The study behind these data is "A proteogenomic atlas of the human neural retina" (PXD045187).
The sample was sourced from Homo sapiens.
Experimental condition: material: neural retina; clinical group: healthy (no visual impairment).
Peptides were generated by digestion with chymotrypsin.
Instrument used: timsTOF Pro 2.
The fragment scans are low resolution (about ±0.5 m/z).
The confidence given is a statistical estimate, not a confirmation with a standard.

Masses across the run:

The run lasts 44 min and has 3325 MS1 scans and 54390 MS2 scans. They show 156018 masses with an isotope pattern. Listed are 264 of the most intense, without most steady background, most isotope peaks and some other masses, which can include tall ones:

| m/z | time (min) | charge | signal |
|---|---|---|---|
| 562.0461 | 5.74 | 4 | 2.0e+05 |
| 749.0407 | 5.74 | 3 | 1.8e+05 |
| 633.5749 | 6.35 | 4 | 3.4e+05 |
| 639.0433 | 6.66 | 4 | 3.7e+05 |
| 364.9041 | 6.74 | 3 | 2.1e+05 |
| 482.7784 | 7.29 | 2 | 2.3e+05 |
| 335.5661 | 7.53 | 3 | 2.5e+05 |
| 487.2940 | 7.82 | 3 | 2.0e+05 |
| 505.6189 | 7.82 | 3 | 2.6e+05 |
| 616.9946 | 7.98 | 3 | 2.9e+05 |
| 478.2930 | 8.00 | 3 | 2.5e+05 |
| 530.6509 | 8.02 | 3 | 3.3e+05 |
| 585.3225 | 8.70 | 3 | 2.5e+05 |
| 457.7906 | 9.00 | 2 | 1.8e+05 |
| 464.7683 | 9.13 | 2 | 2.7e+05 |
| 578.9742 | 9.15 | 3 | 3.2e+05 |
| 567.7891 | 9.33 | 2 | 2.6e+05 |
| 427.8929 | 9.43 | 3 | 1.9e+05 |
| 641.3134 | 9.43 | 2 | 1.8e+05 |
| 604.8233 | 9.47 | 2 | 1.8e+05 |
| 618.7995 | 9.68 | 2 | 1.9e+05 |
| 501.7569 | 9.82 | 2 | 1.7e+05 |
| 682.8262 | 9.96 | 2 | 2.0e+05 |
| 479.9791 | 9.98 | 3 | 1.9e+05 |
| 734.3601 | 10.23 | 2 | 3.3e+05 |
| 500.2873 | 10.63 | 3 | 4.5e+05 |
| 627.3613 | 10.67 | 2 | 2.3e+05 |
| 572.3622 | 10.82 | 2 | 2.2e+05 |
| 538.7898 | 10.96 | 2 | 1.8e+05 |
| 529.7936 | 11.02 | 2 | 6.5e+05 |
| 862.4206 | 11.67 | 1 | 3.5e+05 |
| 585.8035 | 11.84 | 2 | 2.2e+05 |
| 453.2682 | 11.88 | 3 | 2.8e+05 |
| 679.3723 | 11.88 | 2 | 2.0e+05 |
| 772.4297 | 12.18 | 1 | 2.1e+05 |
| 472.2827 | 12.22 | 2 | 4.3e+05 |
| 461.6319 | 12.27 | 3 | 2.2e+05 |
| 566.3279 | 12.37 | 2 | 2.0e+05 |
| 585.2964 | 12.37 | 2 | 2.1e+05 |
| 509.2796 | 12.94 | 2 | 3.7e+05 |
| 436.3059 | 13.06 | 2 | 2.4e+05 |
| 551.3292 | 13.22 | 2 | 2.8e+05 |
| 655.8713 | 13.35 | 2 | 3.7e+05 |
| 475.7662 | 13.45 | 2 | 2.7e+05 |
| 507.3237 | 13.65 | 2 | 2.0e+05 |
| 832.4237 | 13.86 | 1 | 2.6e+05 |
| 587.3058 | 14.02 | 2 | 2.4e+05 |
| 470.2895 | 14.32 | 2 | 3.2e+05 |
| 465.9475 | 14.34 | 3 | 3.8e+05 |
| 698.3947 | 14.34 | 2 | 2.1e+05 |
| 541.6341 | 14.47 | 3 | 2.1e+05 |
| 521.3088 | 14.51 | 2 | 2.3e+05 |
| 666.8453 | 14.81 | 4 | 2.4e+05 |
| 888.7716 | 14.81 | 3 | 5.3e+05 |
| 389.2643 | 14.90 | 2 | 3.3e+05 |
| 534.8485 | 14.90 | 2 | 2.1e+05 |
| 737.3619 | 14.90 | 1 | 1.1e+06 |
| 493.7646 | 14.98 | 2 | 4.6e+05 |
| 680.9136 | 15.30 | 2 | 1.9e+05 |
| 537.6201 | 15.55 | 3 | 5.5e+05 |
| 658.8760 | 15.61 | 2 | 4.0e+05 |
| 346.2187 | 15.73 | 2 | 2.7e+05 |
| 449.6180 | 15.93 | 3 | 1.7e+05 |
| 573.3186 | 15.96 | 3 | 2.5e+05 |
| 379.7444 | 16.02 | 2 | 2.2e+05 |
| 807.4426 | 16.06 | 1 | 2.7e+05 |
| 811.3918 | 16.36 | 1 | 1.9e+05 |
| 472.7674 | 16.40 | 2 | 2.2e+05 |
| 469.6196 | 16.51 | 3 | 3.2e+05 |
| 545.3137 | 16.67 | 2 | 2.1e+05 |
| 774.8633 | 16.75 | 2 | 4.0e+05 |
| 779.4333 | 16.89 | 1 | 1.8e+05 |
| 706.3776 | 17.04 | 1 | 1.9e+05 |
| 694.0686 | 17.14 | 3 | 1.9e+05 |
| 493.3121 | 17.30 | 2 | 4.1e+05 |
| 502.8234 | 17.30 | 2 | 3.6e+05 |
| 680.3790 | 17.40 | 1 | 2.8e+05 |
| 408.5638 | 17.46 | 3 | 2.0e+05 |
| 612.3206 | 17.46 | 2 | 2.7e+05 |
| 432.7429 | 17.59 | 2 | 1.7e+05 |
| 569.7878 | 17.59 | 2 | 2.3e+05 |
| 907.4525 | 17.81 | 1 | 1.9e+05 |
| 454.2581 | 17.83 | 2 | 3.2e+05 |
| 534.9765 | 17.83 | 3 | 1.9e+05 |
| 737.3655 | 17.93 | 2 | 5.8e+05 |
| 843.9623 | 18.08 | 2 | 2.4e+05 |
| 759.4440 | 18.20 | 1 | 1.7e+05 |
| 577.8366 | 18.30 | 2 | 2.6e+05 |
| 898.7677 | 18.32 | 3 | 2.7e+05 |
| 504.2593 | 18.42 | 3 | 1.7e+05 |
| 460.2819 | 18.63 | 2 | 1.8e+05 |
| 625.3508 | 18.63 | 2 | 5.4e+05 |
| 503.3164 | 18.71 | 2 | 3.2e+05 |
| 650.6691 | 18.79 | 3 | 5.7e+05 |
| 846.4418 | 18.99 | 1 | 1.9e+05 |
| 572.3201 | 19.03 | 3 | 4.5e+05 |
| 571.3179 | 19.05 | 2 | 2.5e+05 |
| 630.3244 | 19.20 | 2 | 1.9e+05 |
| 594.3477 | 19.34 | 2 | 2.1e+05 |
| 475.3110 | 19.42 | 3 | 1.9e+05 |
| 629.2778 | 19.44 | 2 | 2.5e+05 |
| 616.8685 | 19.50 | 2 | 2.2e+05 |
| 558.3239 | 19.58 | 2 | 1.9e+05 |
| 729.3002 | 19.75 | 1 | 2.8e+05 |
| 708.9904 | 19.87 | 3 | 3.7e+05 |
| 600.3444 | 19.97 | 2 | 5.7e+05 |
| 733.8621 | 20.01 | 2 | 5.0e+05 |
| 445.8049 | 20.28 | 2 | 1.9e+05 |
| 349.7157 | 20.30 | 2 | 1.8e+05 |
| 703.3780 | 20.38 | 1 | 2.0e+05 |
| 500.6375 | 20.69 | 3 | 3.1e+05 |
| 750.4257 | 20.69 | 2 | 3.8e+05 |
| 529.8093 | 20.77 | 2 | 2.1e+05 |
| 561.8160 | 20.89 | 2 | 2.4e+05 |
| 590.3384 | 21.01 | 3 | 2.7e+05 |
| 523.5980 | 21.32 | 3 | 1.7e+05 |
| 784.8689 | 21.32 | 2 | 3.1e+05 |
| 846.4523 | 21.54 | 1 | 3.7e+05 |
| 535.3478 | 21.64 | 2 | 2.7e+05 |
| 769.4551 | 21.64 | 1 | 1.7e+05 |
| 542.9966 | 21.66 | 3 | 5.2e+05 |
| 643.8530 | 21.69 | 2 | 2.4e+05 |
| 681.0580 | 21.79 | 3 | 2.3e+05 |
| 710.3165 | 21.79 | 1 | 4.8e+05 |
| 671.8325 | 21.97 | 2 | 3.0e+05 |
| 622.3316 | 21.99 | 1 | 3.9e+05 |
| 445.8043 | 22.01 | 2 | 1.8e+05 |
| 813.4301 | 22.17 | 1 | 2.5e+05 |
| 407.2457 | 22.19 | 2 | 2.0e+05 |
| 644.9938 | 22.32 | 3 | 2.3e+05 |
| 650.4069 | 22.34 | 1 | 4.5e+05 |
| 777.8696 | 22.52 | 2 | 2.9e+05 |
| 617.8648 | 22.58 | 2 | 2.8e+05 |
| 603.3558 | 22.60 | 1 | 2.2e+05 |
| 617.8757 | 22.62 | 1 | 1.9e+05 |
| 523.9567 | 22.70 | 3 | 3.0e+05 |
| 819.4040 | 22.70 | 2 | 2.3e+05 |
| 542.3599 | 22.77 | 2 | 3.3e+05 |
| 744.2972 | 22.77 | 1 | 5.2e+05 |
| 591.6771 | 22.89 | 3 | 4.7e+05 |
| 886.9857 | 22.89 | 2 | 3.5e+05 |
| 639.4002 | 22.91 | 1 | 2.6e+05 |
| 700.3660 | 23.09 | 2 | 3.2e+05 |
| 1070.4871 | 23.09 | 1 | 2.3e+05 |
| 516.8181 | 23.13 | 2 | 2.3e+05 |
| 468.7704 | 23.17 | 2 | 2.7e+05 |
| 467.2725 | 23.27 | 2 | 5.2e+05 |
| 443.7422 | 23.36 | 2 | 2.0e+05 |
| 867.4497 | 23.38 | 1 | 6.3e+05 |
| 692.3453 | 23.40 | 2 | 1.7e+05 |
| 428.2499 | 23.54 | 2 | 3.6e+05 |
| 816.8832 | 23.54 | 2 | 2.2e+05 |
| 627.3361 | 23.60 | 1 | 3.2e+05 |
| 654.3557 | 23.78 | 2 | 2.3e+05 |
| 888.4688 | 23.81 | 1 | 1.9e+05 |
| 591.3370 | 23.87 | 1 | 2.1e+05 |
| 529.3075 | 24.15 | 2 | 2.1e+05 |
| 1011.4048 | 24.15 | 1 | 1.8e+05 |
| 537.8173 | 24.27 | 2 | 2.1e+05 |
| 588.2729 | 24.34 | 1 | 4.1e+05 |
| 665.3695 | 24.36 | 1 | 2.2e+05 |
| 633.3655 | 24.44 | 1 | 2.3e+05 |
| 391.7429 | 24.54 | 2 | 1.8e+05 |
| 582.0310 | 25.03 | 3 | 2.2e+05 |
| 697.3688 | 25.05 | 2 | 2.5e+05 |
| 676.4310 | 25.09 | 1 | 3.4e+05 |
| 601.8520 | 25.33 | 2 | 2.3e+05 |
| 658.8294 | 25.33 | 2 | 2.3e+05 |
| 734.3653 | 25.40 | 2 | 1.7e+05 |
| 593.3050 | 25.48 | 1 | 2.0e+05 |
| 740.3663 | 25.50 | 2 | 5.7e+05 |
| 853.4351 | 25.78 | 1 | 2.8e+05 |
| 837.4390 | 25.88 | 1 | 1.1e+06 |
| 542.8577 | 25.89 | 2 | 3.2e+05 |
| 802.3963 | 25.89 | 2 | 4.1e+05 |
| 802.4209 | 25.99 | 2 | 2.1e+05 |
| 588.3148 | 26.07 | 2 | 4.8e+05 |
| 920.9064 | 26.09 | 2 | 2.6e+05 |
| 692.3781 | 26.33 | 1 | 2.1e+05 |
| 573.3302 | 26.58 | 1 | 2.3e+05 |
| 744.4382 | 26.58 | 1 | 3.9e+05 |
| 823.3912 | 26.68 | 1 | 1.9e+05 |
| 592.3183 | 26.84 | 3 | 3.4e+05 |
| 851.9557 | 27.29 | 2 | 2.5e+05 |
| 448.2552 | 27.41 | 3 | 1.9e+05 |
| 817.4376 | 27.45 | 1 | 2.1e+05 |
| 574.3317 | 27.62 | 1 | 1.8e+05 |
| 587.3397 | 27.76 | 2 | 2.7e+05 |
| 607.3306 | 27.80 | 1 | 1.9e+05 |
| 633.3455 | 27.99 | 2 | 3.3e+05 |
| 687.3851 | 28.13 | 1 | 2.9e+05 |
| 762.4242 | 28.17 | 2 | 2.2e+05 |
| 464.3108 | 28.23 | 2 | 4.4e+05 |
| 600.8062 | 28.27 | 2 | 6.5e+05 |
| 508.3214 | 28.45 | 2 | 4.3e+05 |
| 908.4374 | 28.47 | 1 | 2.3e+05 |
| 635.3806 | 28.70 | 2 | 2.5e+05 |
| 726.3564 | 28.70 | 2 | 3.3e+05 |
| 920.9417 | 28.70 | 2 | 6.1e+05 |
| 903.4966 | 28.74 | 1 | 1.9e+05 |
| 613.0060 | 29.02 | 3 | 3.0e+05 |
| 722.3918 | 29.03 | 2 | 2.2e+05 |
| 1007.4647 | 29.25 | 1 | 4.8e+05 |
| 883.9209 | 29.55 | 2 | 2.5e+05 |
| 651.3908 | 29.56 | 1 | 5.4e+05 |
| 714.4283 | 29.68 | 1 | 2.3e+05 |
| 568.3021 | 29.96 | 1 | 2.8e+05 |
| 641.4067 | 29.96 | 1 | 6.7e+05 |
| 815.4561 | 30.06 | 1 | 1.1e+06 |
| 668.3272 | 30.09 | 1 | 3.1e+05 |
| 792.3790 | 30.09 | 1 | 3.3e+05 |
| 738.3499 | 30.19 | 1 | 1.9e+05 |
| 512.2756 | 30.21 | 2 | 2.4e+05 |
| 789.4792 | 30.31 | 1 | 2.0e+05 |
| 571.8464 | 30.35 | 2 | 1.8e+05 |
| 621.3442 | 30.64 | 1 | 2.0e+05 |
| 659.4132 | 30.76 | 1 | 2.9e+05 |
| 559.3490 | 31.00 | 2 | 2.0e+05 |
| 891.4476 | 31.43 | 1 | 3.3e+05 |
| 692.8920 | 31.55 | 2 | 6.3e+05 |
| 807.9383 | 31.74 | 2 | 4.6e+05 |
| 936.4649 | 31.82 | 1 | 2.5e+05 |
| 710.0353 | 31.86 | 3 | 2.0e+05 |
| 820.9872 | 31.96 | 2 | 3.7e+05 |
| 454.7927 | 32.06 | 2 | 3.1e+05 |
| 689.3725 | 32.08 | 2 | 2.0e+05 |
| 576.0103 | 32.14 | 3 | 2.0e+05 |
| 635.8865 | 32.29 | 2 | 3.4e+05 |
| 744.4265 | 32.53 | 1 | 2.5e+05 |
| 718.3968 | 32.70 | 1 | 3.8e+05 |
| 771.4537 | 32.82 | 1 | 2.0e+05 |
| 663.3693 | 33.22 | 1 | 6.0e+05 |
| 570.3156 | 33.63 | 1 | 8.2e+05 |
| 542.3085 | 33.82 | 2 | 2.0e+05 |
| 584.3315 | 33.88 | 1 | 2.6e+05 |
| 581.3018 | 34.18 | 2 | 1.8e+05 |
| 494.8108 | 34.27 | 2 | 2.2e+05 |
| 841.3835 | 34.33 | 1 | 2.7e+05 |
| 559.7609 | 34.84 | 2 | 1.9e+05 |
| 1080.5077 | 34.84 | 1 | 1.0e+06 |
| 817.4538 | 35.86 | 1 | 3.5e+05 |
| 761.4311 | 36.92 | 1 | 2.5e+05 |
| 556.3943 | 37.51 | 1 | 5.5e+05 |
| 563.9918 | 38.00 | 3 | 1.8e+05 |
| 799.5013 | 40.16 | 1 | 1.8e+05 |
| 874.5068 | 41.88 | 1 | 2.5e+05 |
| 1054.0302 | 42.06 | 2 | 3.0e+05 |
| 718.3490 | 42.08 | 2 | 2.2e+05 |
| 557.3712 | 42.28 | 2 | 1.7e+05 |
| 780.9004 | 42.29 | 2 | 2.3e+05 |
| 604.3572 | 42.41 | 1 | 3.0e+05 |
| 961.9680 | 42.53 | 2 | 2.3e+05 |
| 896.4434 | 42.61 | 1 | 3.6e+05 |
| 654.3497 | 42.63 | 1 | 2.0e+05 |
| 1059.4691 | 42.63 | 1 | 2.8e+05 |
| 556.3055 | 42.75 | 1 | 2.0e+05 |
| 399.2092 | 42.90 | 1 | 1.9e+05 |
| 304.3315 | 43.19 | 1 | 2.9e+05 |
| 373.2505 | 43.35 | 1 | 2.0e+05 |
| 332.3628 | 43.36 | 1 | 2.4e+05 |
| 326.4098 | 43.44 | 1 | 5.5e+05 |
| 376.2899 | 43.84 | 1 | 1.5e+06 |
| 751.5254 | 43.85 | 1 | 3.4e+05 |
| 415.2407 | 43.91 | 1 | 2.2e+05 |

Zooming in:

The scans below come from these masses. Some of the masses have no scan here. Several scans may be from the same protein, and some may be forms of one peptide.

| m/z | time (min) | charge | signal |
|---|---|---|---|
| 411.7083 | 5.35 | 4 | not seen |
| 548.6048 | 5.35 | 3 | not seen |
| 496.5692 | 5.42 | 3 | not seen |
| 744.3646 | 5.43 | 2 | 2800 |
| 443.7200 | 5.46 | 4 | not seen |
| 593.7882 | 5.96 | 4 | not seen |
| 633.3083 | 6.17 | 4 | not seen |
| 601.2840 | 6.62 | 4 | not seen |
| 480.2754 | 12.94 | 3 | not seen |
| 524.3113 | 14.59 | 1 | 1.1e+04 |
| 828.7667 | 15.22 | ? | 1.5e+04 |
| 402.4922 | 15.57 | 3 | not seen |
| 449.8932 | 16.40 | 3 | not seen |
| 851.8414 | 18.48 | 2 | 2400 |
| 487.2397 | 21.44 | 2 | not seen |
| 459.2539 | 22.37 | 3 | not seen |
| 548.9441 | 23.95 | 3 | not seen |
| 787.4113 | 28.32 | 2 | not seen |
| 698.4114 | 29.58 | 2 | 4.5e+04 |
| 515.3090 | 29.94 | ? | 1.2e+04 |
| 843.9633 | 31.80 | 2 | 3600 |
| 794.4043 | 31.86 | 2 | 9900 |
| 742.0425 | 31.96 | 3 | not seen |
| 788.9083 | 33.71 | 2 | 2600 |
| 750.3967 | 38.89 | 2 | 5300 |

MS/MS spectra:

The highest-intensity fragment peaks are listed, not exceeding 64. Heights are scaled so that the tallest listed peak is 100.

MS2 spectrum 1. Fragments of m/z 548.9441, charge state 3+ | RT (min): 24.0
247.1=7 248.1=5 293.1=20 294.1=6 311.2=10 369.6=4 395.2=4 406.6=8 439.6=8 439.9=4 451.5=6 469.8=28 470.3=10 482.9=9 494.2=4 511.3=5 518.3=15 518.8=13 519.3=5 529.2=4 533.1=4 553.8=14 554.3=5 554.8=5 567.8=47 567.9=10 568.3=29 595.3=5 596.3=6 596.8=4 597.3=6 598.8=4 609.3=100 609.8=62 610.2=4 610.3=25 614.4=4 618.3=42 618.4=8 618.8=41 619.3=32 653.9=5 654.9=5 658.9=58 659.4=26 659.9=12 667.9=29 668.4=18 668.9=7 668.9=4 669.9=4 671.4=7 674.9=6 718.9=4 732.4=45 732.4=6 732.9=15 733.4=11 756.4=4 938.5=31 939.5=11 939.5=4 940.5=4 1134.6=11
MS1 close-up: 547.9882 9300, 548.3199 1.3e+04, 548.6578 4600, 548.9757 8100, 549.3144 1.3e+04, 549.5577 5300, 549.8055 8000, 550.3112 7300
Rank 1: SHRLTVEDPVTVEY
Conf.: 0.99
Source protein: Proteasome subunit alpha type-7 (PSMA7, O14818)
Annotated peaks:
  293.1 y2-H2O
  311.2 y2
  469.8 b8(2+)
  494.2 b4
  511.3 y4
  518.3 b9(2+)
  567.8 b10(2+)
  595.3 b5
  609.3 b11-H2O(2+)
  618.3 b11(2+)
  658.9 b12-H2O(2+)
  667.9 b12(2+)
  732.4 b13(2+)
  938.5 b8
  939.5 b8 13C
  1134.6 b10

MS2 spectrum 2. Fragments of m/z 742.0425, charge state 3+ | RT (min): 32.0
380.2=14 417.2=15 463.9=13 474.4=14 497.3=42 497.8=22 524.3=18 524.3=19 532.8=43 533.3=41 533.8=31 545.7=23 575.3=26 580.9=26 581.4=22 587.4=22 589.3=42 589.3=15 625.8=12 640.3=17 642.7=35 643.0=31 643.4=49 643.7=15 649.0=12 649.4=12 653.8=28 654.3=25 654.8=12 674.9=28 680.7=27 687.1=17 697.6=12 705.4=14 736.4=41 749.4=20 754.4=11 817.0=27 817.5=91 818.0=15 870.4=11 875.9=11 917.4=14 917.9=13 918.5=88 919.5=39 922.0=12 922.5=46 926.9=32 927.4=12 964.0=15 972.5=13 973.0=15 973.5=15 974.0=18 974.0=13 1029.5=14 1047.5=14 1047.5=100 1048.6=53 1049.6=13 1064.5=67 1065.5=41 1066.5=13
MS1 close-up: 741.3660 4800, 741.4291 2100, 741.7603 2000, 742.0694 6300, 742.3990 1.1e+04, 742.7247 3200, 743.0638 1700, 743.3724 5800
Rank 1: LEKNYTDEAIETDDLTIKL
Conf.: 0.99
Source protein: Proteasome subunit alpha type-7 (PSMA7, O14818)
Annotated peaks:
  474.4 y4
  497.3 b8(2+)
  532.8 b9(2+)
  587.4 y5
  589.3 b10(2+)
  653.8 b11(2+)
  736.4 prec-H2O(3+)
  749.4 b6
  817.5 y7
  870.4 y15(2+)
  875.9 b15(2+)
  918.5 y8
  919.5 y8 13C
  927.4 y16(2+)
  1047.5 y9
  1048.6 y9 13C
  1064.5 b9
  1065.5 b9 13C

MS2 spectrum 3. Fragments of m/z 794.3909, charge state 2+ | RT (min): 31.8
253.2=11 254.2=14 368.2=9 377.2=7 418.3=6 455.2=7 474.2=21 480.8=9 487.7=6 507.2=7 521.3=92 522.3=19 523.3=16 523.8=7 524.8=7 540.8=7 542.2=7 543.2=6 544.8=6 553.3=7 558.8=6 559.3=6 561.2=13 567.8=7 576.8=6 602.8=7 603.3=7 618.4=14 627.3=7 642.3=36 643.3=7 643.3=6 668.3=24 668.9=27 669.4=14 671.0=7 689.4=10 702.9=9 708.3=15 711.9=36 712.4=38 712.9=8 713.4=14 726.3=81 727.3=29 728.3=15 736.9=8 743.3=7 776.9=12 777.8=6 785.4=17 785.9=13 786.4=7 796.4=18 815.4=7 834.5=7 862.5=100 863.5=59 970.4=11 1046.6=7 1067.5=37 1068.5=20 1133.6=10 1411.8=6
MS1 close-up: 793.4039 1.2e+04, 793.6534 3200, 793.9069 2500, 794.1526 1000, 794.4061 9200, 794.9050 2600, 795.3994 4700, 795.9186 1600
Rank 1: RPGPLPPFPSSSDSF
Conf.: 0.99
Source protein: Dynamin-3 (DNM3, Q9UQ16)
Annotated peaks:
  253.2 y2
  254.2 b2
  368.2 y3
  455.2 y4
  521.3 b5
  522.3 b5 13C
  523.8 b10(2+)
  542.2 y5
  618.4 b6
  668.3 b13(2+)
  708.3 y7-H2O
  711.9 b14(2+)
  726.3 y7
  727.3 y7 13C
  785.4 prec-H2O(2+)
  834.5 a8
  862.5 b8
  863.5 b8 13C
  970.4 y9
  1046.6 b10
  1067.5 y10
  1068.5 y10 13C
  1133.6 b11

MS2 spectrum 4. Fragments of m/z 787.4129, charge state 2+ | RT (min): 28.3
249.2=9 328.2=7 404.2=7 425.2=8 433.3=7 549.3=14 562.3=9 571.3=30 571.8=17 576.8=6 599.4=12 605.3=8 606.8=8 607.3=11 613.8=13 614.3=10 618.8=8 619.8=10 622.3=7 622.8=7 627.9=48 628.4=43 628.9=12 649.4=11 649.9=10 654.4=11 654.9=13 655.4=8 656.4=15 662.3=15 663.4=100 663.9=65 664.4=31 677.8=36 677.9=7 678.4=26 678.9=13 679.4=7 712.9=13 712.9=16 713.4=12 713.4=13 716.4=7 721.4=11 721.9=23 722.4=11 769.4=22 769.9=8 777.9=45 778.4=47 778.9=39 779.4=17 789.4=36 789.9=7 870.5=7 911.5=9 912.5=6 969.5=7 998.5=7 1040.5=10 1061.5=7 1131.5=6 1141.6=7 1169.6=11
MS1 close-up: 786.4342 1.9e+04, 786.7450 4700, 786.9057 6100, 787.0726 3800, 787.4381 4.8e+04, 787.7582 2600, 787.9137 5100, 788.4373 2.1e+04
Rank 1: EVVQSGGKNIELAVM
Conf.: 0.50
Source protein: Proteasome subunit alpha type-7 (PSMA7, O14818), if the peptide is right
Annotated peaks:
  249.2 y2
  328.2 b3
  433.3 y4
  562.3 y5
  571.3 b11(2+)
  627.9 b12(2+)
  663.4 b13(2+)
  712.9 b14(2+)
  778.4 prec-H2O(2+)
  789.4 y7
  1141.6 b11

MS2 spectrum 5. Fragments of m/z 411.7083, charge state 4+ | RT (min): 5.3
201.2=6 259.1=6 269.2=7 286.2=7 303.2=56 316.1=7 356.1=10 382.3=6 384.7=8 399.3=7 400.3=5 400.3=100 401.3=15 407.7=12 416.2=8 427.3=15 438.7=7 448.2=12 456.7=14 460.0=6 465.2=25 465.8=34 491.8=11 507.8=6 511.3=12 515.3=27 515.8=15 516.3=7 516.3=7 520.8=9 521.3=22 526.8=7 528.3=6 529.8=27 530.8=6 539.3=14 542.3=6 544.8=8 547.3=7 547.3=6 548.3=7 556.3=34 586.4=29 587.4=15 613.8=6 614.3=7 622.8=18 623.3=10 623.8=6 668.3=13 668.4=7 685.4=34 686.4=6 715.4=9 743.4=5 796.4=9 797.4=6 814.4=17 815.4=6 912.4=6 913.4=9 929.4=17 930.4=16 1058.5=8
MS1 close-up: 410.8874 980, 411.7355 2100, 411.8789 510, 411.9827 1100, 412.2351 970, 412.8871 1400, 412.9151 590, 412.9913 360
Rank 1: KRAAEEEDEADPKR
Conf.: 0.90
Source protein: Parathymosin (PTMS, P20962)
Annotated peaks:
  286.2 y2-NH3
  303.2 y2
  356.1 b3
  382.3 y3-H2O
  400.3 y3
  401.3 y3 13C
  407.7 b7(2+)
  427.3 b4
  465.2 b8(2+)
  515.3 y4
  520.8 b9-H2O(2+)
  528.3 a5
  529.8 b9(2+)
  539.3 b5-NH3
  544.8 y9(2+)
  556.3 b5
  586.4 y5
  613.8 b11-H2O(2+)
  622.8 b11(2+)
  668.3 b6-NH3
  685.4 b6
  686.4 b6 13C
  715.4 y6
  796.4 b7-H2O
  814.4 b7
  815.4 b7 13C
  912.4 b8-NH3
  929.4 b8
  1058.5 b9

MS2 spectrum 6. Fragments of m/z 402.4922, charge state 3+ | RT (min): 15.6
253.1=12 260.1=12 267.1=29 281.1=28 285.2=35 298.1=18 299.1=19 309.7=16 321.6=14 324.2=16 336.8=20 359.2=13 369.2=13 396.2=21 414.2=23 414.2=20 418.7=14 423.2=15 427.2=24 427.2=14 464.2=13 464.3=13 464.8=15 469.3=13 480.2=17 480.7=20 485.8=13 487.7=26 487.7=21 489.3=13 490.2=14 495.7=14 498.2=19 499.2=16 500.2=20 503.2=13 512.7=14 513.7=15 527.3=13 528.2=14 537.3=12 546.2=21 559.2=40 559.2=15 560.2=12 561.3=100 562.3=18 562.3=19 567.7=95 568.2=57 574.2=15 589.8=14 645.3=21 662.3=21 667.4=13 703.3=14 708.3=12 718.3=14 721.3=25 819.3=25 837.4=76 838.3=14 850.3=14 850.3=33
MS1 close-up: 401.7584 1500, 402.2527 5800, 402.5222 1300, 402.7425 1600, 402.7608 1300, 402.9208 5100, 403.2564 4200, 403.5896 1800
Rank 1: AC(cam)HEFFEHE
Conf.: 0.99
Source protein: Protein S100-B (S100B, P04271)
Annotated peaks:
  267.1 y2-H2O
  281.1 y4(2+)
  285.2 y2
  369.2 b3
  414.2 y3
  480.2 b4-H2O
  487.7 y7(2+)
  498.2 b4
  561.3 y4
  562.3 y4 13C
  567.7 y8(2+)
  645.3 b5
  708.3 y5
  837.4 y6
  838.3 y6 13C

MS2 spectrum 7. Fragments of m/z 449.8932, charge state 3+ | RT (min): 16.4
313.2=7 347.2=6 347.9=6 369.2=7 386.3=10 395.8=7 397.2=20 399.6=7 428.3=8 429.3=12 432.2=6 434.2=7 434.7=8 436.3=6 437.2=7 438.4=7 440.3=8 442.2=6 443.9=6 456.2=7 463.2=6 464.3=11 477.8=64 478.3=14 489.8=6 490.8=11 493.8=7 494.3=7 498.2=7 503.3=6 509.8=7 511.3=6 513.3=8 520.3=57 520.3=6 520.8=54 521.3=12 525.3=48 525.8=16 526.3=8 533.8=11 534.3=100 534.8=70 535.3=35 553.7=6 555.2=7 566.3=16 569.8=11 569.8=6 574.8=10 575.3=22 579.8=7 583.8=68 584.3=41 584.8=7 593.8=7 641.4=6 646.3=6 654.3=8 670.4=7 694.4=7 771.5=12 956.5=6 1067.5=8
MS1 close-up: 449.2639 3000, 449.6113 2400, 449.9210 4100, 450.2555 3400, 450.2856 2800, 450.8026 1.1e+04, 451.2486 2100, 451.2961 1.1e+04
Rank 1: GSDHTGVGRSIVY
Conf.: 0.99
Source protein: Shiftless antiviral inhibitor of ribosomal frameshifting protein (SHFL, Q9NUL5)
Annotated peaks:
  397.2 b4
  434.2 b9(2+)
  463.2 y4-H2O
  477.8 b10(2+)
  498.2 b5
  525.3 b11-H2O(2+)
  534.3 b11(2+)
  555.2 b6
  574.8 b12-H2O(2+)
  583.8 b12(2+)
  654.3 b7
  694.4 y6
  1067.5 b11

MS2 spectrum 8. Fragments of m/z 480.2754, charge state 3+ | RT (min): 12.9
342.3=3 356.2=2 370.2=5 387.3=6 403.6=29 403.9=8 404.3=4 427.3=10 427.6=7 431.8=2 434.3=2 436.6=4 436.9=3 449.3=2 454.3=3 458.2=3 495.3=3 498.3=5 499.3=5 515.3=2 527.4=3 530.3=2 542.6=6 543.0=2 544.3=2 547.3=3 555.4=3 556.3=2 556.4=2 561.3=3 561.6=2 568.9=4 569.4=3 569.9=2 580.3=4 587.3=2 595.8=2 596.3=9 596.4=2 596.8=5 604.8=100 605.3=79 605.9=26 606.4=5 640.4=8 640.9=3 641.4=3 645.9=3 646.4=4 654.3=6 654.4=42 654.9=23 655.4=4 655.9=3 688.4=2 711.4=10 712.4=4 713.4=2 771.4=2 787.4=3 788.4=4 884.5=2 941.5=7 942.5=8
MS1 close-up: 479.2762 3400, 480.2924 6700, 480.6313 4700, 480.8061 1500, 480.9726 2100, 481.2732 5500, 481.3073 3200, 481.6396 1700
Rank 1: RNVKGPVREGDVL
Conf.: 0.99
Source protein: Small ribosomal subunit protein eS28 (RPS28, P62857)
Annotated peaks:
  342.3 a3
  370.2 b3
  403.6 b11(3+) or y4
  498.3 b4
  555.4 b5
  604.8 b11(2+)
  654.4 b12(2+)
  688.4 y6
  787.4 y7
  884.5 y8
  941.5 y9

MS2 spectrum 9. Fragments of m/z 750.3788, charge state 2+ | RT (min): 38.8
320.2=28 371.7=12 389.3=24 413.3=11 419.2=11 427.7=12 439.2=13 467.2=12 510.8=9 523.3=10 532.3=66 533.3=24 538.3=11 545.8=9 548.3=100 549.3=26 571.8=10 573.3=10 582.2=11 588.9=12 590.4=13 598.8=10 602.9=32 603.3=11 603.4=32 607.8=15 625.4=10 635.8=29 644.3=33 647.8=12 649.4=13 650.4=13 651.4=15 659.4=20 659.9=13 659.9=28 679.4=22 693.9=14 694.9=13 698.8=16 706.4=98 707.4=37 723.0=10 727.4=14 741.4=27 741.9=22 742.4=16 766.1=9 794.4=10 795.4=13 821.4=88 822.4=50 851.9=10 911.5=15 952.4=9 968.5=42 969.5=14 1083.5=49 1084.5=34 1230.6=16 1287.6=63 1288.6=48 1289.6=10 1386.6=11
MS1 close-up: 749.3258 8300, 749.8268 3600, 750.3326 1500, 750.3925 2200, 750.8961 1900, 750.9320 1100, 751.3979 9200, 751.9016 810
Rank 1: IVGFDFDGTPRLY
Conf.: 0.99
Source protein: Proteasome subunit alpha type-7 (PSMA7, O14818)
Annotated peaks:
  389.3 a4
  532.3 b5
  533.3 b5 13C
  548.3 y4
  549.3 y4 13C
  603.4 b11(2+)
  644.3 y11(2+)
  649.4 y5
  659.9 b12(2+)
  679.4 b6
  693.9 y12(2+)
  706.4 y6
  707.4 y6 13C
  741.4 prec-H2O(2+)
  794.4 b7
  821.4 y7
  822.4 y7 13C
  952.4 b9
  968.5 y8
  969.5 y8 13C
  1083.5 y9
  1084.5 y9 13C
  1230.6 y10
  1287.6 y11
  1288.6 y11 13C
  1386.6 y12

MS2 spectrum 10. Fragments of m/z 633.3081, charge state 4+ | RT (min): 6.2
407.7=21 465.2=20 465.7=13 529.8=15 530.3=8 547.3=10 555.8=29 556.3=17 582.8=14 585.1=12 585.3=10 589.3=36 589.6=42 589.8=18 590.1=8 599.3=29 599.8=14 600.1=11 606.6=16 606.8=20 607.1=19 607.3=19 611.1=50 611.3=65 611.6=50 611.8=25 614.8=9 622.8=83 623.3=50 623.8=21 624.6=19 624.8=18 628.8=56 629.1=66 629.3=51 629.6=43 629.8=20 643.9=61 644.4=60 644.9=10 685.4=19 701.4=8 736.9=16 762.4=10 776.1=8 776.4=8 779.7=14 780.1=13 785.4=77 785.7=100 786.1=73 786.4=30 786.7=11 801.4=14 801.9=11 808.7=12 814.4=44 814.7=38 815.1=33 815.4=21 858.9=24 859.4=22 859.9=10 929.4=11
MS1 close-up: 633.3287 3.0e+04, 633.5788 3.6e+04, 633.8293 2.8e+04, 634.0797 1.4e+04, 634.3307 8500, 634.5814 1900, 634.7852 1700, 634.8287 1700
Compared with scan 5, this peptide measures about 886.40 Da heavier. Recurring here: that scan's b5, b6, b7, b7(2+), b8, b8(2+), b9(2+) and b11(2+).
Rank 1: KRAAEEEDEADPKRQKTENGASA
Conf.: 0.90
Source protein: Parathymosin (PTMS, P20962)
Annotated peaks:
  407.7 b7(2+)
  465.2 b8(2+)
  529.8 b9(2+)
  556.3 b5
  622.8 b11(2+)
  629.1 prec-H2O(4+)
  643.9 y12(2+)
  685.4 b6
  701.4 y13(2+)
  736.9 y14(2+)
  785.7 b21(3+)
  801.4 y15(2+) or y22(3+)
  814.4 b7
  858.9 y16(2+)
  929.4 b8

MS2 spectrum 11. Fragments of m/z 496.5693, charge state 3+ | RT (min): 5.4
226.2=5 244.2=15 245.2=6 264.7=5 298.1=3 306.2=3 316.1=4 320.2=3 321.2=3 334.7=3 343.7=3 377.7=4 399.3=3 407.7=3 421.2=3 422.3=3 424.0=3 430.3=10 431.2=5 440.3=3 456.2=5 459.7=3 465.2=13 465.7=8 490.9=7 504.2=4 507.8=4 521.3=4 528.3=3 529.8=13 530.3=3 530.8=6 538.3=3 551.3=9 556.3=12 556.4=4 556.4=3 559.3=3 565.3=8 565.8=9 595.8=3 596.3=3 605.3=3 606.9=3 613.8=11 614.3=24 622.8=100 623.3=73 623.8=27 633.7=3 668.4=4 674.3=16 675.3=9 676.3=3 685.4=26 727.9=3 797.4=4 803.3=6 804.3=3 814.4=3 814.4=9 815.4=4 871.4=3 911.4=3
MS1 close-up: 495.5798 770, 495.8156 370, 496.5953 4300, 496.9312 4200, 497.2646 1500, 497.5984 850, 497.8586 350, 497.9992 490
Relative to scan 5, the neutral mass is about 156.12 Da lighter. The peaks in common include that scan's b5, b6, b7, b7(2+), b8(2+), b9(2+) and b11(2+). Moved by the same mass: that scan's y3 to 244.2 (y2 here), y5 to 430.3 (y4 here), y6 to 559.3 (y5 here).
Rank 1: KRAAEEEDEADPK
Conf.: 0.99
Source protein: Parathymosin (PTMS, P20962)
Annotated peaks:
  226.2 y2-H2O
  244.2 y2
  407.7 b7(2+)
  430.3 y4
  465.2 b8(2+)
  529.8 b9(2+)
  538.3 b5-H2O
  556.3 b5
  559.3 y5
  565.3 b10(2+)
  613.8 b11-H2O(2+)
  622.8 b11(2+)
  674.3 y6
  675.3 y6 13C
  685.4 b6
  803.3 y7
  804.3 y7 13C
  814.4 b7
  815.4 b7 13C
  911.4 b8-H2O

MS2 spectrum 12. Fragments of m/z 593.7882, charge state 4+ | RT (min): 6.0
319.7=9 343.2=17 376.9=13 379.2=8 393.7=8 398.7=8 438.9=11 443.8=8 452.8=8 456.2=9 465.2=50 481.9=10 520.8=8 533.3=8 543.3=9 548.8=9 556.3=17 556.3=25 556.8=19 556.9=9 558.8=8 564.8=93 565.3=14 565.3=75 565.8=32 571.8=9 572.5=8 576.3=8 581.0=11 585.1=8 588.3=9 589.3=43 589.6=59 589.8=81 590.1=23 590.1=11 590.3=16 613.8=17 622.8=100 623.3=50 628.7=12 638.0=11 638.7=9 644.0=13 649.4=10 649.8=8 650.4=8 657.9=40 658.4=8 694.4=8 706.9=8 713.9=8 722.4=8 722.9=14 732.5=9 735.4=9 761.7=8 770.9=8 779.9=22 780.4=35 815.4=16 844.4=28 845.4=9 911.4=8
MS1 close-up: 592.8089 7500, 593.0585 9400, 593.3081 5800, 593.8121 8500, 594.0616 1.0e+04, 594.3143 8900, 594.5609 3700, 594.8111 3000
Against scan 10, this peptide measures about 158.08 Da lighter. The peaks in common include that scan's b8(2+). Shifted by that mass, divided by the ion's charge: scan 10's y12(2+) to 564.8 (y10(2+) here), y14(2+) to 657.9 (y12(2+) here), y16(2+) to 779.9 (y14(2+) here).
Rank 1: KRAAEEEDEADPKRQKTENGA
Conf.: 0.99
Source protein: Parathymosin (PTMS, P20962)
Annotated peaks:
  343.2 b6(2+)
  465.2 b8(2+)
  564.8 y10(2+)
  589.6 prec-H2O(4+)
  622.8 b11(2+) or y11(2+)
  657.9 y12(2+)
  722.4 y13(2+)
  735.4 b13(2+)
  761.7 b20(3+)
  770.9 y14-H2O(2+)
  779.9 y14(2+)
  844.4 y15(2+)
  911.4 b8-H2O

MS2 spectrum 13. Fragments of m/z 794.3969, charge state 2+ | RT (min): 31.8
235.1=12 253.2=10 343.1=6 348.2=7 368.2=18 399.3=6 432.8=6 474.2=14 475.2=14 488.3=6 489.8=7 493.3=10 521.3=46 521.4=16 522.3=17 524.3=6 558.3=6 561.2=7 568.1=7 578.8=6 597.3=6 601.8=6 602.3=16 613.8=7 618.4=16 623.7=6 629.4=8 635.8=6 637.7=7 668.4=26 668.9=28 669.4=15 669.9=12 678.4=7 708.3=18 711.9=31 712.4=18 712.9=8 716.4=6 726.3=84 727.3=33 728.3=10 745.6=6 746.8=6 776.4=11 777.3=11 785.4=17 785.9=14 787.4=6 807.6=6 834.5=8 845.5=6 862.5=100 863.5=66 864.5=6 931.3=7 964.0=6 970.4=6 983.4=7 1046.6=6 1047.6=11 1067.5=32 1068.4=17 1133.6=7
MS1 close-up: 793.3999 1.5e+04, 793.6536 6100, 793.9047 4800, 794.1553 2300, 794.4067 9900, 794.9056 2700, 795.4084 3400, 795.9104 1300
The same precursor as scan 3 and at about the same time. Shared peaks include scan 3's b11, b13(2+), b14(2+), y2, y3, y7, y9 and y10.
Rank 1: RPGPLPPFPSSSDSF
Conf.: 0.90
Source protein: Dynamin-3 (DNM3, Q9UQ16)
Annotated peaks:
  235.1 y2-H2O
  253.2 y2
  368.2 y3
  493.3 a5
  521.3 b5
  618.4 b6
  629.4 y6
  668.4 b13(2+)
  708.3 y7-H2O
  711.9 b14(2+)
  726.3 y7
  727.3 y7 13C
  785.4 prec-H2O(2+)
  834.5 a8
  845.5 b8-NH3
  862.5 b8
  863.5 b8 13C
  970.4 y9
  1046.6 b10
  1067.5 y10
  1068.4 y10 13C
  1133.6 b11

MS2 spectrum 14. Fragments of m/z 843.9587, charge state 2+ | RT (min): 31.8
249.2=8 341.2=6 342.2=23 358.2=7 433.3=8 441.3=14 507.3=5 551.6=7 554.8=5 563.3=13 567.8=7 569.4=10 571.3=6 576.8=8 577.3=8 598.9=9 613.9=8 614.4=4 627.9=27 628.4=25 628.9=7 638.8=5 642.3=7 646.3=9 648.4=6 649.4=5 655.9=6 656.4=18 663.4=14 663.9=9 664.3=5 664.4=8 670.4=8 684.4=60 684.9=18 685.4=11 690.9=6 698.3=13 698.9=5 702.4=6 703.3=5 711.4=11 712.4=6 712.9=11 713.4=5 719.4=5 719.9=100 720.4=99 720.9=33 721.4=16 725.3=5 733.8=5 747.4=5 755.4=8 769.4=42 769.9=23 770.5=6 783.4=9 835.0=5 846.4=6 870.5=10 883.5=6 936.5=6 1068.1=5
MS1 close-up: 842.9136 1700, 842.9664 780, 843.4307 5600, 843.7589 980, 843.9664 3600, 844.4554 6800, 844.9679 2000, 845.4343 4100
Rank 1: LEVVQSGGKNIELAVM
Conf.: 0.99
Source protein: Proteasome subunit alpha type-7 (PSMA7, O14818)
Annotated peaks:
  249.2 y2
  342.2 b3
  433.3 y4
  441.3 b4
  563.3 b11(2+)
  569.4 b5
  627.9 b12(2+)
  628.4 a6
  656.4 b6
  684.4 b13(2+)
  713.4 b7
  719.9 b14(2+)
  769.4 b15(2+)
  770.5 b8
  835.0 prec-H2O(2+)
  870.5 a9

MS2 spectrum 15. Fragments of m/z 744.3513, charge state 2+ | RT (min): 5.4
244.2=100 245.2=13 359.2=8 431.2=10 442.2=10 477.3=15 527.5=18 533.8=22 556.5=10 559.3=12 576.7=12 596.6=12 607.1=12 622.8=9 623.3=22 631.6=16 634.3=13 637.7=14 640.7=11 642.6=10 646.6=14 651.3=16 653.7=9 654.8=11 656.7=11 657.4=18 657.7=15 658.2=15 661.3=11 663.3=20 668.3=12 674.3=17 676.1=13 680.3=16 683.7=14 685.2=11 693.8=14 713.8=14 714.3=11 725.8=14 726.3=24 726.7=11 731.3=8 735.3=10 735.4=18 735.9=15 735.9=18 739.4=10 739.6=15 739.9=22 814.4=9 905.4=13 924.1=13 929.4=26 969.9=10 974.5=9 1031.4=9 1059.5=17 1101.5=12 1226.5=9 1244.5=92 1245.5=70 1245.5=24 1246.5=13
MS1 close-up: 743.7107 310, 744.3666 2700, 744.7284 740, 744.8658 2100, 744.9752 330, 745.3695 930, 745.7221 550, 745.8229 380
Same neutral mass as scan 11, in a different charge state and at about the same time. Recurring here: that scan's b6, b7, y2, y5 and y6.
Rank 1: KRAAEEEDEADPK
Conf.: 0.99
Source protein: Parathymosin (PTMS, P20962)
Annotated peaks:
  244.2 y2
  359.2 y3
  559.3 y5
  668.3 b6-NH3
  674.3 y6
  680.3 y12(2+)
  685.2 b6
  735.4 prec-H2O(2+)
  814.4 b7
  929.4 b8
  1226.5 b11-H2O
  1244.5 b11
  1245.5 b11 13C

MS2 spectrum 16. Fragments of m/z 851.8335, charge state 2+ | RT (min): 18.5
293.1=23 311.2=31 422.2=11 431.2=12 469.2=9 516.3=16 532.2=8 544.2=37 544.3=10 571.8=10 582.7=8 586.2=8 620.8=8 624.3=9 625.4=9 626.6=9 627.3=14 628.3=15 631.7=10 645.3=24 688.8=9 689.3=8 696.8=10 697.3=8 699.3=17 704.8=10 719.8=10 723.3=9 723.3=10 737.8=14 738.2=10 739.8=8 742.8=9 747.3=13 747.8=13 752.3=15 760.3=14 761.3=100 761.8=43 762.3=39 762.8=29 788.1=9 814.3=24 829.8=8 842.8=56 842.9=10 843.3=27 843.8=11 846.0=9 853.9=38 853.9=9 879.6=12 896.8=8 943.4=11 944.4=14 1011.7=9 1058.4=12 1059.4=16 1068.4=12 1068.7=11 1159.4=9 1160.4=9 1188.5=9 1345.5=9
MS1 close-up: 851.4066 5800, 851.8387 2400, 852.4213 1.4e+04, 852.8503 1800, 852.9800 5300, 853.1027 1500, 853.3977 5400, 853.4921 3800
Rank 1: LDEGETDEDKMEEY
Conf.: 0.99
Source protein: N(6)-adenosine-methyltransferase non-catalytic subunit METTL14 (METTL14, Q9HCE5)
Annotated peaks:
  293.1 y2-H2O
  311.2 y2
  422.2 y3-H2O
  516.3 a5
  544.2 b5
  627.3 b6-H2O
  645.3 b6
  699.3 y5
  737.8 y12(2+)
  760.3 b7
  761.3 b13(2+)
  814.3 y6
  842.8 prec-H2O(2+)
  943.4 y7
  1058.4 y8
  1159.4 y9
  1345.5 y11

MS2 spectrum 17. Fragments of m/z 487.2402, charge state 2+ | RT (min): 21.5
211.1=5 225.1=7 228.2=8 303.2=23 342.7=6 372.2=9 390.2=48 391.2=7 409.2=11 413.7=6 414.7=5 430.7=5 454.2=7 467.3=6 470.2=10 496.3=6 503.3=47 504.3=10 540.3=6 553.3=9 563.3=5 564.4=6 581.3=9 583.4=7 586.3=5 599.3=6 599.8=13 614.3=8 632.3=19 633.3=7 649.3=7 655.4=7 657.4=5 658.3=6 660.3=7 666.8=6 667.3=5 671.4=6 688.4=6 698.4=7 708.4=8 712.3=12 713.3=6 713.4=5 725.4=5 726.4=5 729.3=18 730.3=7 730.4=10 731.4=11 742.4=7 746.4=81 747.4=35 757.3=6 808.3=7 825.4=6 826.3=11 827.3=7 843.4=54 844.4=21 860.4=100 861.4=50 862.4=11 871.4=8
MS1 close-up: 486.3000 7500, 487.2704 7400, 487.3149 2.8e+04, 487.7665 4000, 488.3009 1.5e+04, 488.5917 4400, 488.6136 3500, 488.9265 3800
Rank 1: INNELSHF
Conf.: 0.99
Source protein: Protein S100-B (S100B, P04271)
Annotated peaks:
  211.1 b2-NH3
  228.2 b2
  303.2 y2
  372.2 y3-H2O
  390.2 y3
  391.2 y3 13C
  430.7 y7(2+)
  454.2 b4-NH3
  503.3 y4
  504.3 y4 13C
  614.3 y5-H2O
  632.3 y5
  633.3 y5 13C
  671.4 b6
  729.3 y6-NH3
  730.3 y6-NH3 13C
  746.4 y6
  747.4 y6 13C
  808.3 b7
  843.4 y7-NH3
  844.4 y7-NH3 13C
  860.4 y7
  861.4 y7 13C

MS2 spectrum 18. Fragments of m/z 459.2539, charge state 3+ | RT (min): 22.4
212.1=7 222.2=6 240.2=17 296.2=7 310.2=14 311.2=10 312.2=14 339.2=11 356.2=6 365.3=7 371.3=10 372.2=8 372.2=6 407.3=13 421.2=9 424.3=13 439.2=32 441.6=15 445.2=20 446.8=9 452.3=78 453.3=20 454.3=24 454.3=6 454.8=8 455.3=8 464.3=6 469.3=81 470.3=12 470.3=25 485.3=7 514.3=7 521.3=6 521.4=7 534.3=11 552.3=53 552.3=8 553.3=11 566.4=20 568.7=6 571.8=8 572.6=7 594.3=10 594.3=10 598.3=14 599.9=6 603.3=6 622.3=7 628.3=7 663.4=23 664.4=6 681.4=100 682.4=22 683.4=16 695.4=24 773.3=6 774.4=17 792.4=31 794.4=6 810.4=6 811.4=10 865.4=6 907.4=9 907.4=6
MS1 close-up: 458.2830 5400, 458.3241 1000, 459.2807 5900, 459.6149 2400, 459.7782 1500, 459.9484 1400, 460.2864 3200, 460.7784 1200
Rank 1: KILNPEEIEKY
Conf.: 0.98
Source protein: Proteasome subunit alpha type-7 (PSMA7, O14818)
Annotated peaks:
  310.2 y2
  339.2 b6-H2O(2+)
  421.2 y3-H2O
  439.2 y3
  445.2 y7-H2O(2+)
  452.3 b4-NH3
  453.3 b4-NH3 13C
  454.3 y7(2+)
  469.3 b4 or b8(2+)
  552.3 y4
  566.4 b5
  663.4 y5-H2O
  681.4 y5
  682.4 y5 13C
  695.4 b6
  810.4 y6
  907.4 y7

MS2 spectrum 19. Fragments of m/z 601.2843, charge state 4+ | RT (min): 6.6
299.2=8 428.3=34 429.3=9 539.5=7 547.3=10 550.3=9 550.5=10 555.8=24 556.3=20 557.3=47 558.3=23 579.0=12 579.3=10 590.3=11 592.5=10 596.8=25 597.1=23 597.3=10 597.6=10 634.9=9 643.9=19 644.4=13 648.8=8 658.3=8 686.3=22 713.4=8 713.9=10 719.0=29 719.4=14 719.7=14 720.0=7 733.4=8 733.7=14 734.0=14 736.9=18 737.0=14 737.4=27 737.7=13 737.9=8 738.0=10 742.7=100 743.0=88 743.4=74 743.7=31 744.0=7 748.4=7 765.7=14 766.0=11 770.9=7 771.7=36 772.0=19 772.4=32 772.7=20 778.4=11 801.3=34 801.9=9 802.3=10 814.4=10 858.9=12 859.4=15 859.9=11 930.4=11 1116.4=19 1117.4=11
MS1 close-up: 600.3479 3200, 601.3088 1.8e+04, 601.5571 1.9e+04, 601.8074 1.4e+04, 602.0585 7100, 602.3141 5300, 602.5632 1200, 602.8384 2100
Against scan 10, the neutral mass is about 128.10 Da lighter. The peaks in common include scan 10's y12(2+), y14(2+) and y16(2+). Shifted by that mass, divided by the ion's charge: that scan's b5 to 428.3 (b4 here), b6 to 557.3 (b5 here), b7 to 686.3 (b6 here), b8 to 801.3 (b7 here), b21(3+) to 742.7 (b20(3+) here).
Rank 1: RAAEEEDEADPKRQKTENGASA
Conf.: 0.99
Source protein: Parathymosin (PTMS, P20962)
Annotated peaks:
  299.2 b3
  428.3 b4
  429.3 b4 13C
  557.3 b5
  558.3 b5 13C
  596.8 prec-H2O(4+)
  643.9 y12(2+)
  658.3 a6
  686.3 b6
  736.9 y14(2+)
  742.7 b20(3+)
  771.7 b21(3+)
  801.3 b7
  858.9 y16(2+)
  930.4 b8
  1116.4 b10
  1117.4 b10 13C

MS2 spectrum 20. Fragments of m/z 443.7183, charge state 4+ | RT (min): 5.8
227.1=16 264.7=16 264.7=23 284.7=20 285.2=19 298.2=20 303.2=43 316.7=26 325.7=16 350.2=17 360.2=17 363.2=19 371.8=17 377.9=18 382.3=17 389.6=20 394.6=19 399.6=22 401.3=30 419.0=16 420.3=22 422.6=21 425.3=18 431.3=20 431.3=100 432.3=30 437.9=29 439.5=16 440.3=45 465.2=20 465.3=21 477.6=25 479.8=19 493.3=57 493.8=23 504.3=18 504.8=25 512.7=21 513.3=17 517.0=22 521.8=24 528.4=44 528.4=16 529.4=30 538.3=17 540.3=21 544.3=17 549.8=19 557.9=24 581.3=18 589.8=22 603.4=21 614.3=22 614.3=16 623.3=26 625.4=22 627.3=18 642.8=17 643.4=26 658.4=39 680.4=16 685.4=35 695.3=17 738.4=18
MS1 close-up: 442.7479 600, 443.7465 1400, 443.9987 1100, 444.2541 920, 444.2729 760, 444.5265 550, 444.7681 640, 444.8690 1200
Relative to scan 5, the neutral mass is about 128.04 Da heavier. Recurring here: scan 5's b6 and b8(2+). Shifted by that mass: scan 5's y2 to 431.3 (y3 here), y3 to 528.4 (y4 here), y4 to 643.4 (y5 here).
Rank 1: KRAAEEEDEADPKRQ
Conf.: 0.99
Source protein: Parathymosin (PTMS, P20962)
Annotated peaks:
  285.2 b2
  303.2 y2
  431.3 y3
  432.3 y3 13C
  465.3 b8(2+)
  479.8 y8(2+)
  528.4 y4
  538.3 b5-H2O
  544.3 y9(2+)
  625.4 y5-H2O
  643.4 y5
  685.4 b6

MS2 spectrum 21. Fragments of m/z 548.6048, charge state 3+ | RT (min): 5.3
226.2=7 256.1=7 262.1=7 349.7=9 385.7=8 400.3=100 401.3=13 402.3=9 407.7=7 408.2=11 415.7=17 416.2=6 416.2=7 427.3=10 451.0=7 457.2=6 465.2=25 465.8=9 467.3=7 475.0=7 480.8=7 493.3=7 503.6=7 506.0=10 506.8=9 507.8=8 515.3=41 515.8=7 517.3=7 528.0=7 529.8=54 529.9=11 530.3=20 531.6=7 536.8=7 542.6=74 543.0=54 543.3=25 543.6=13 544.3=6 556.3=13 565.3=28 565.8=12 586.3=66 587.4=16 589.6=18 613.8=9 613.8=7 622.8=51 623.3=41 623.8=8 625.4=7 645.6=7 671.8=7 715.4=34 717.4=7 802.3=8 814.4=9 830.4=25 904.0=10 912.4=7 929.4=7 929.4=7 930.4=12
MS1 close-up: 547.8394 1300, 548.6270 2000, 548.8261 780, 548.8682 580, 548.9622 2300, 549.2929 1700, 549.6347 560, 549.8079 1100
The same neutral mass as scan 5, in a different charge state and at about the same time. Shared peaks include that scan's b8, b8(2+), b9(2+), b11(2+), y3, y4, y5 and y6.
Rank 1: KRAAEEEDEADPKR
Conf.: 0.99
Source protein: Parathymosin (PTMS, P20962)
Annotated peaks:
  400.3 y3
  401.3 y3 13C
  407.7 b7(2+)
  415.7 y7(2+) or b11(3+)
  427.3 b4
  465.2 b8(2+)
  506.0 y13(3+)
  515.3 y4
  529.8 b9(2+)
  542.6 prec-H2O(3+)
  556.3 b5
  565.3 b10(2+)
  586.3 y5
  587.4 y5 13C
  613.8 b11-H2O(2+)
  622.8 b11(2+)
  715.4 y6
  814.4 b7
  830.4 y7
  912.4 b8-NH3
  929.4 b8

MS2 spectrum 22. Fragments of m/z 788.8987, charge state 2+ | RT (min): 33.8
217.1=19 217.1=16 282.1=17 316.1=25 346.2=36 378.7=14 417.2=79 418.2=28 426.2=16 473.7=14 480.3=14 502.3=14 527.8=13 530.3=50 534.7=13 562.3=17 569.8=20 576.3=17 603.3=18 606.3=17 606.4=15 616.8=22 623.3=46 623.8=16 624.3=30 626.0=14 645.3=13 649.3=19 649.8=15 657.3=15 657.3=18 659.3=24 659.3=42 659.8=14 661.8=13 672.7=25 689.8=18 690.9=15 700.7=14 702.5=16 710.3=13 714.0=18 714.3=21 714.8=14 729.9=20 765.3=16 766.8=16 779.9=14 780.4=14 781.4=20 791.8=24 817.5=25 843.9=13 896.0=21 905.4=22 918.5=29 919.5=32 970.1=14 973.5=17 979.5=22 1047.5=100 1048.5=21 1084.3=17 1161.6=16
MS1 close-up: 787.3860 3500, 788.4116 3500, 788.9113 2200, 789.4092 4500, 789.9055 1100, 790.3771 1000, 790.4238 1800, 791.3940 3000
Compared with scan 2, this peptide measures about 647.32 Da lighter. Shared peaks include that scan's y7, y8 and y9. Shifted by that mass: that scan's b9 to 417.2 (b4 here).
Rank 1: TDEAIETDDLTIKL
Conf.: 0.99
Source protein: Proteasome subunit alpha type-7 (PSMA7, O14818)
Annotated peaks:
  217.1 b2
  346.2 b3
  417.2 b4
  418.2 b4 13C
  502.3 a5
  530.3 b5
  659.3 b6
  702.5 y6
  779.9 prec-H2O(2+)
  817.5 y7
  918.5 y8
  1047.5 y9
  1048.5 y9 13C

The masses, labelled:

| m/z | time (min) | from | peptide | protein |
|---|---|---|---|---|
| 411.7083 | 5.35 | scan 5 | KRAAEEEDEADPKR | PTMS |
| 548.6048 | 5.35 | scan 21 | KRAAEEEDEADPKR | PTMS |
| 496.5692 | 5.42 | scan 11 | KRAAEEEDEADPK | PTMS |
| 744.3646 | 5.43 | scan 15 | KRAAEEEDEADPK | PTMS |
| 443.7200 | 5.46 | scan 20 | KRAAEEEDEADPKRQ | PTMS |
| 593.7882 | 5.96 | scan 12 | KRAAEEEDEADPKRQKTENGA | PTMS |
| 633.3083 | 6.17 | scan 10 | KRAAEEEDEADPKRQKTENGASA | PTMS |
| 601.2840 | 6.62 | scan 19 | RAAEEEDEADPKRQKTENGASA | PTMS |
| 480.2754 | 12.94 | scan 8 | RNVKGPVREGDVL | RPS28 |
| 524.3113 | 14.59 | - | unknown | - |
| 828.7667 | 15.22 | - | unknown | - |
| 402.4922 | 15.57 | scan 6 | AC(cam)HEFFEHE | S100B |
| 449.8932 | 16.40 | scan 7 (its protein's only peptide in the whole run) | GSDHTGVGRSIVY | SHFL (rests on one peptide) |
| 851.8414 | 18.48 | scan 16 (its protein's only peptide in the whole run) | LDEGETDEDKMEEY | METTL14 (rests on one peptide) |
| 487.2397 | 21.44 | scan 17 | INNELSHF | S100B |
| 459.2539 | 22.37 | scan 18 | KILNPEEIEKY | PSMA7 |
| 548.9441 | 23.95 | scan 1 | SHRLTVEDPVTVEY | PSMA7 |
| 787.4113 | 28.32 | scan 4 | EVVQSGGKNIELAVM (uncertain) | PSMA7, if the peptide is right |
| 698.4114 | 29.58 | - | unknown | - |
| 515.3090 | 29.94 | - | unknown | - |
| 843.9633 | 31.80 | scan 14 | LEVVQSGGKNIELAVM | PSMA7 |
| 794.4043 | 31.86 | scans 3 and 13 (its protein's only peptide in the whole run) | RPGPLPPFPSSSDSF | DNM3 (rests on one peptide) |
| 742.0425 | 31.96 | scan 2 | LEKNYTDEAIETDDLTIKL | PSMA7 |
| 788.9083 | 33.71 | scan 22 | TDEAIETDDLTIKL | PSMA7 |
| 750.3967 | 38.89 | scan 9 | IVGFDFDGTPRLY | PSMA7 |

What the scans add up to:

- Scans 1, 2, 9, 14, 18 and 22: 6 peptides of Proteasome subunit alpha type-7 (PSMA7, O14818). These scans cover residues 93-106, 133-145, 172-190, 196-211 and 218-228 of its 248 residues. Scan 4 may belong here too.
- Scans 5, 10, 11, 12, 15, 19, 20 and 21: 6 peptides of Parathymosin (PTMS, P20962). These scans cover residues 80-102 of its 102 residues.
- Scans 6 and 17: 2 peptides of Protein S100-B (S100B, P04271). These scans cover residues 37-44 and 84-92 of its 92 residues.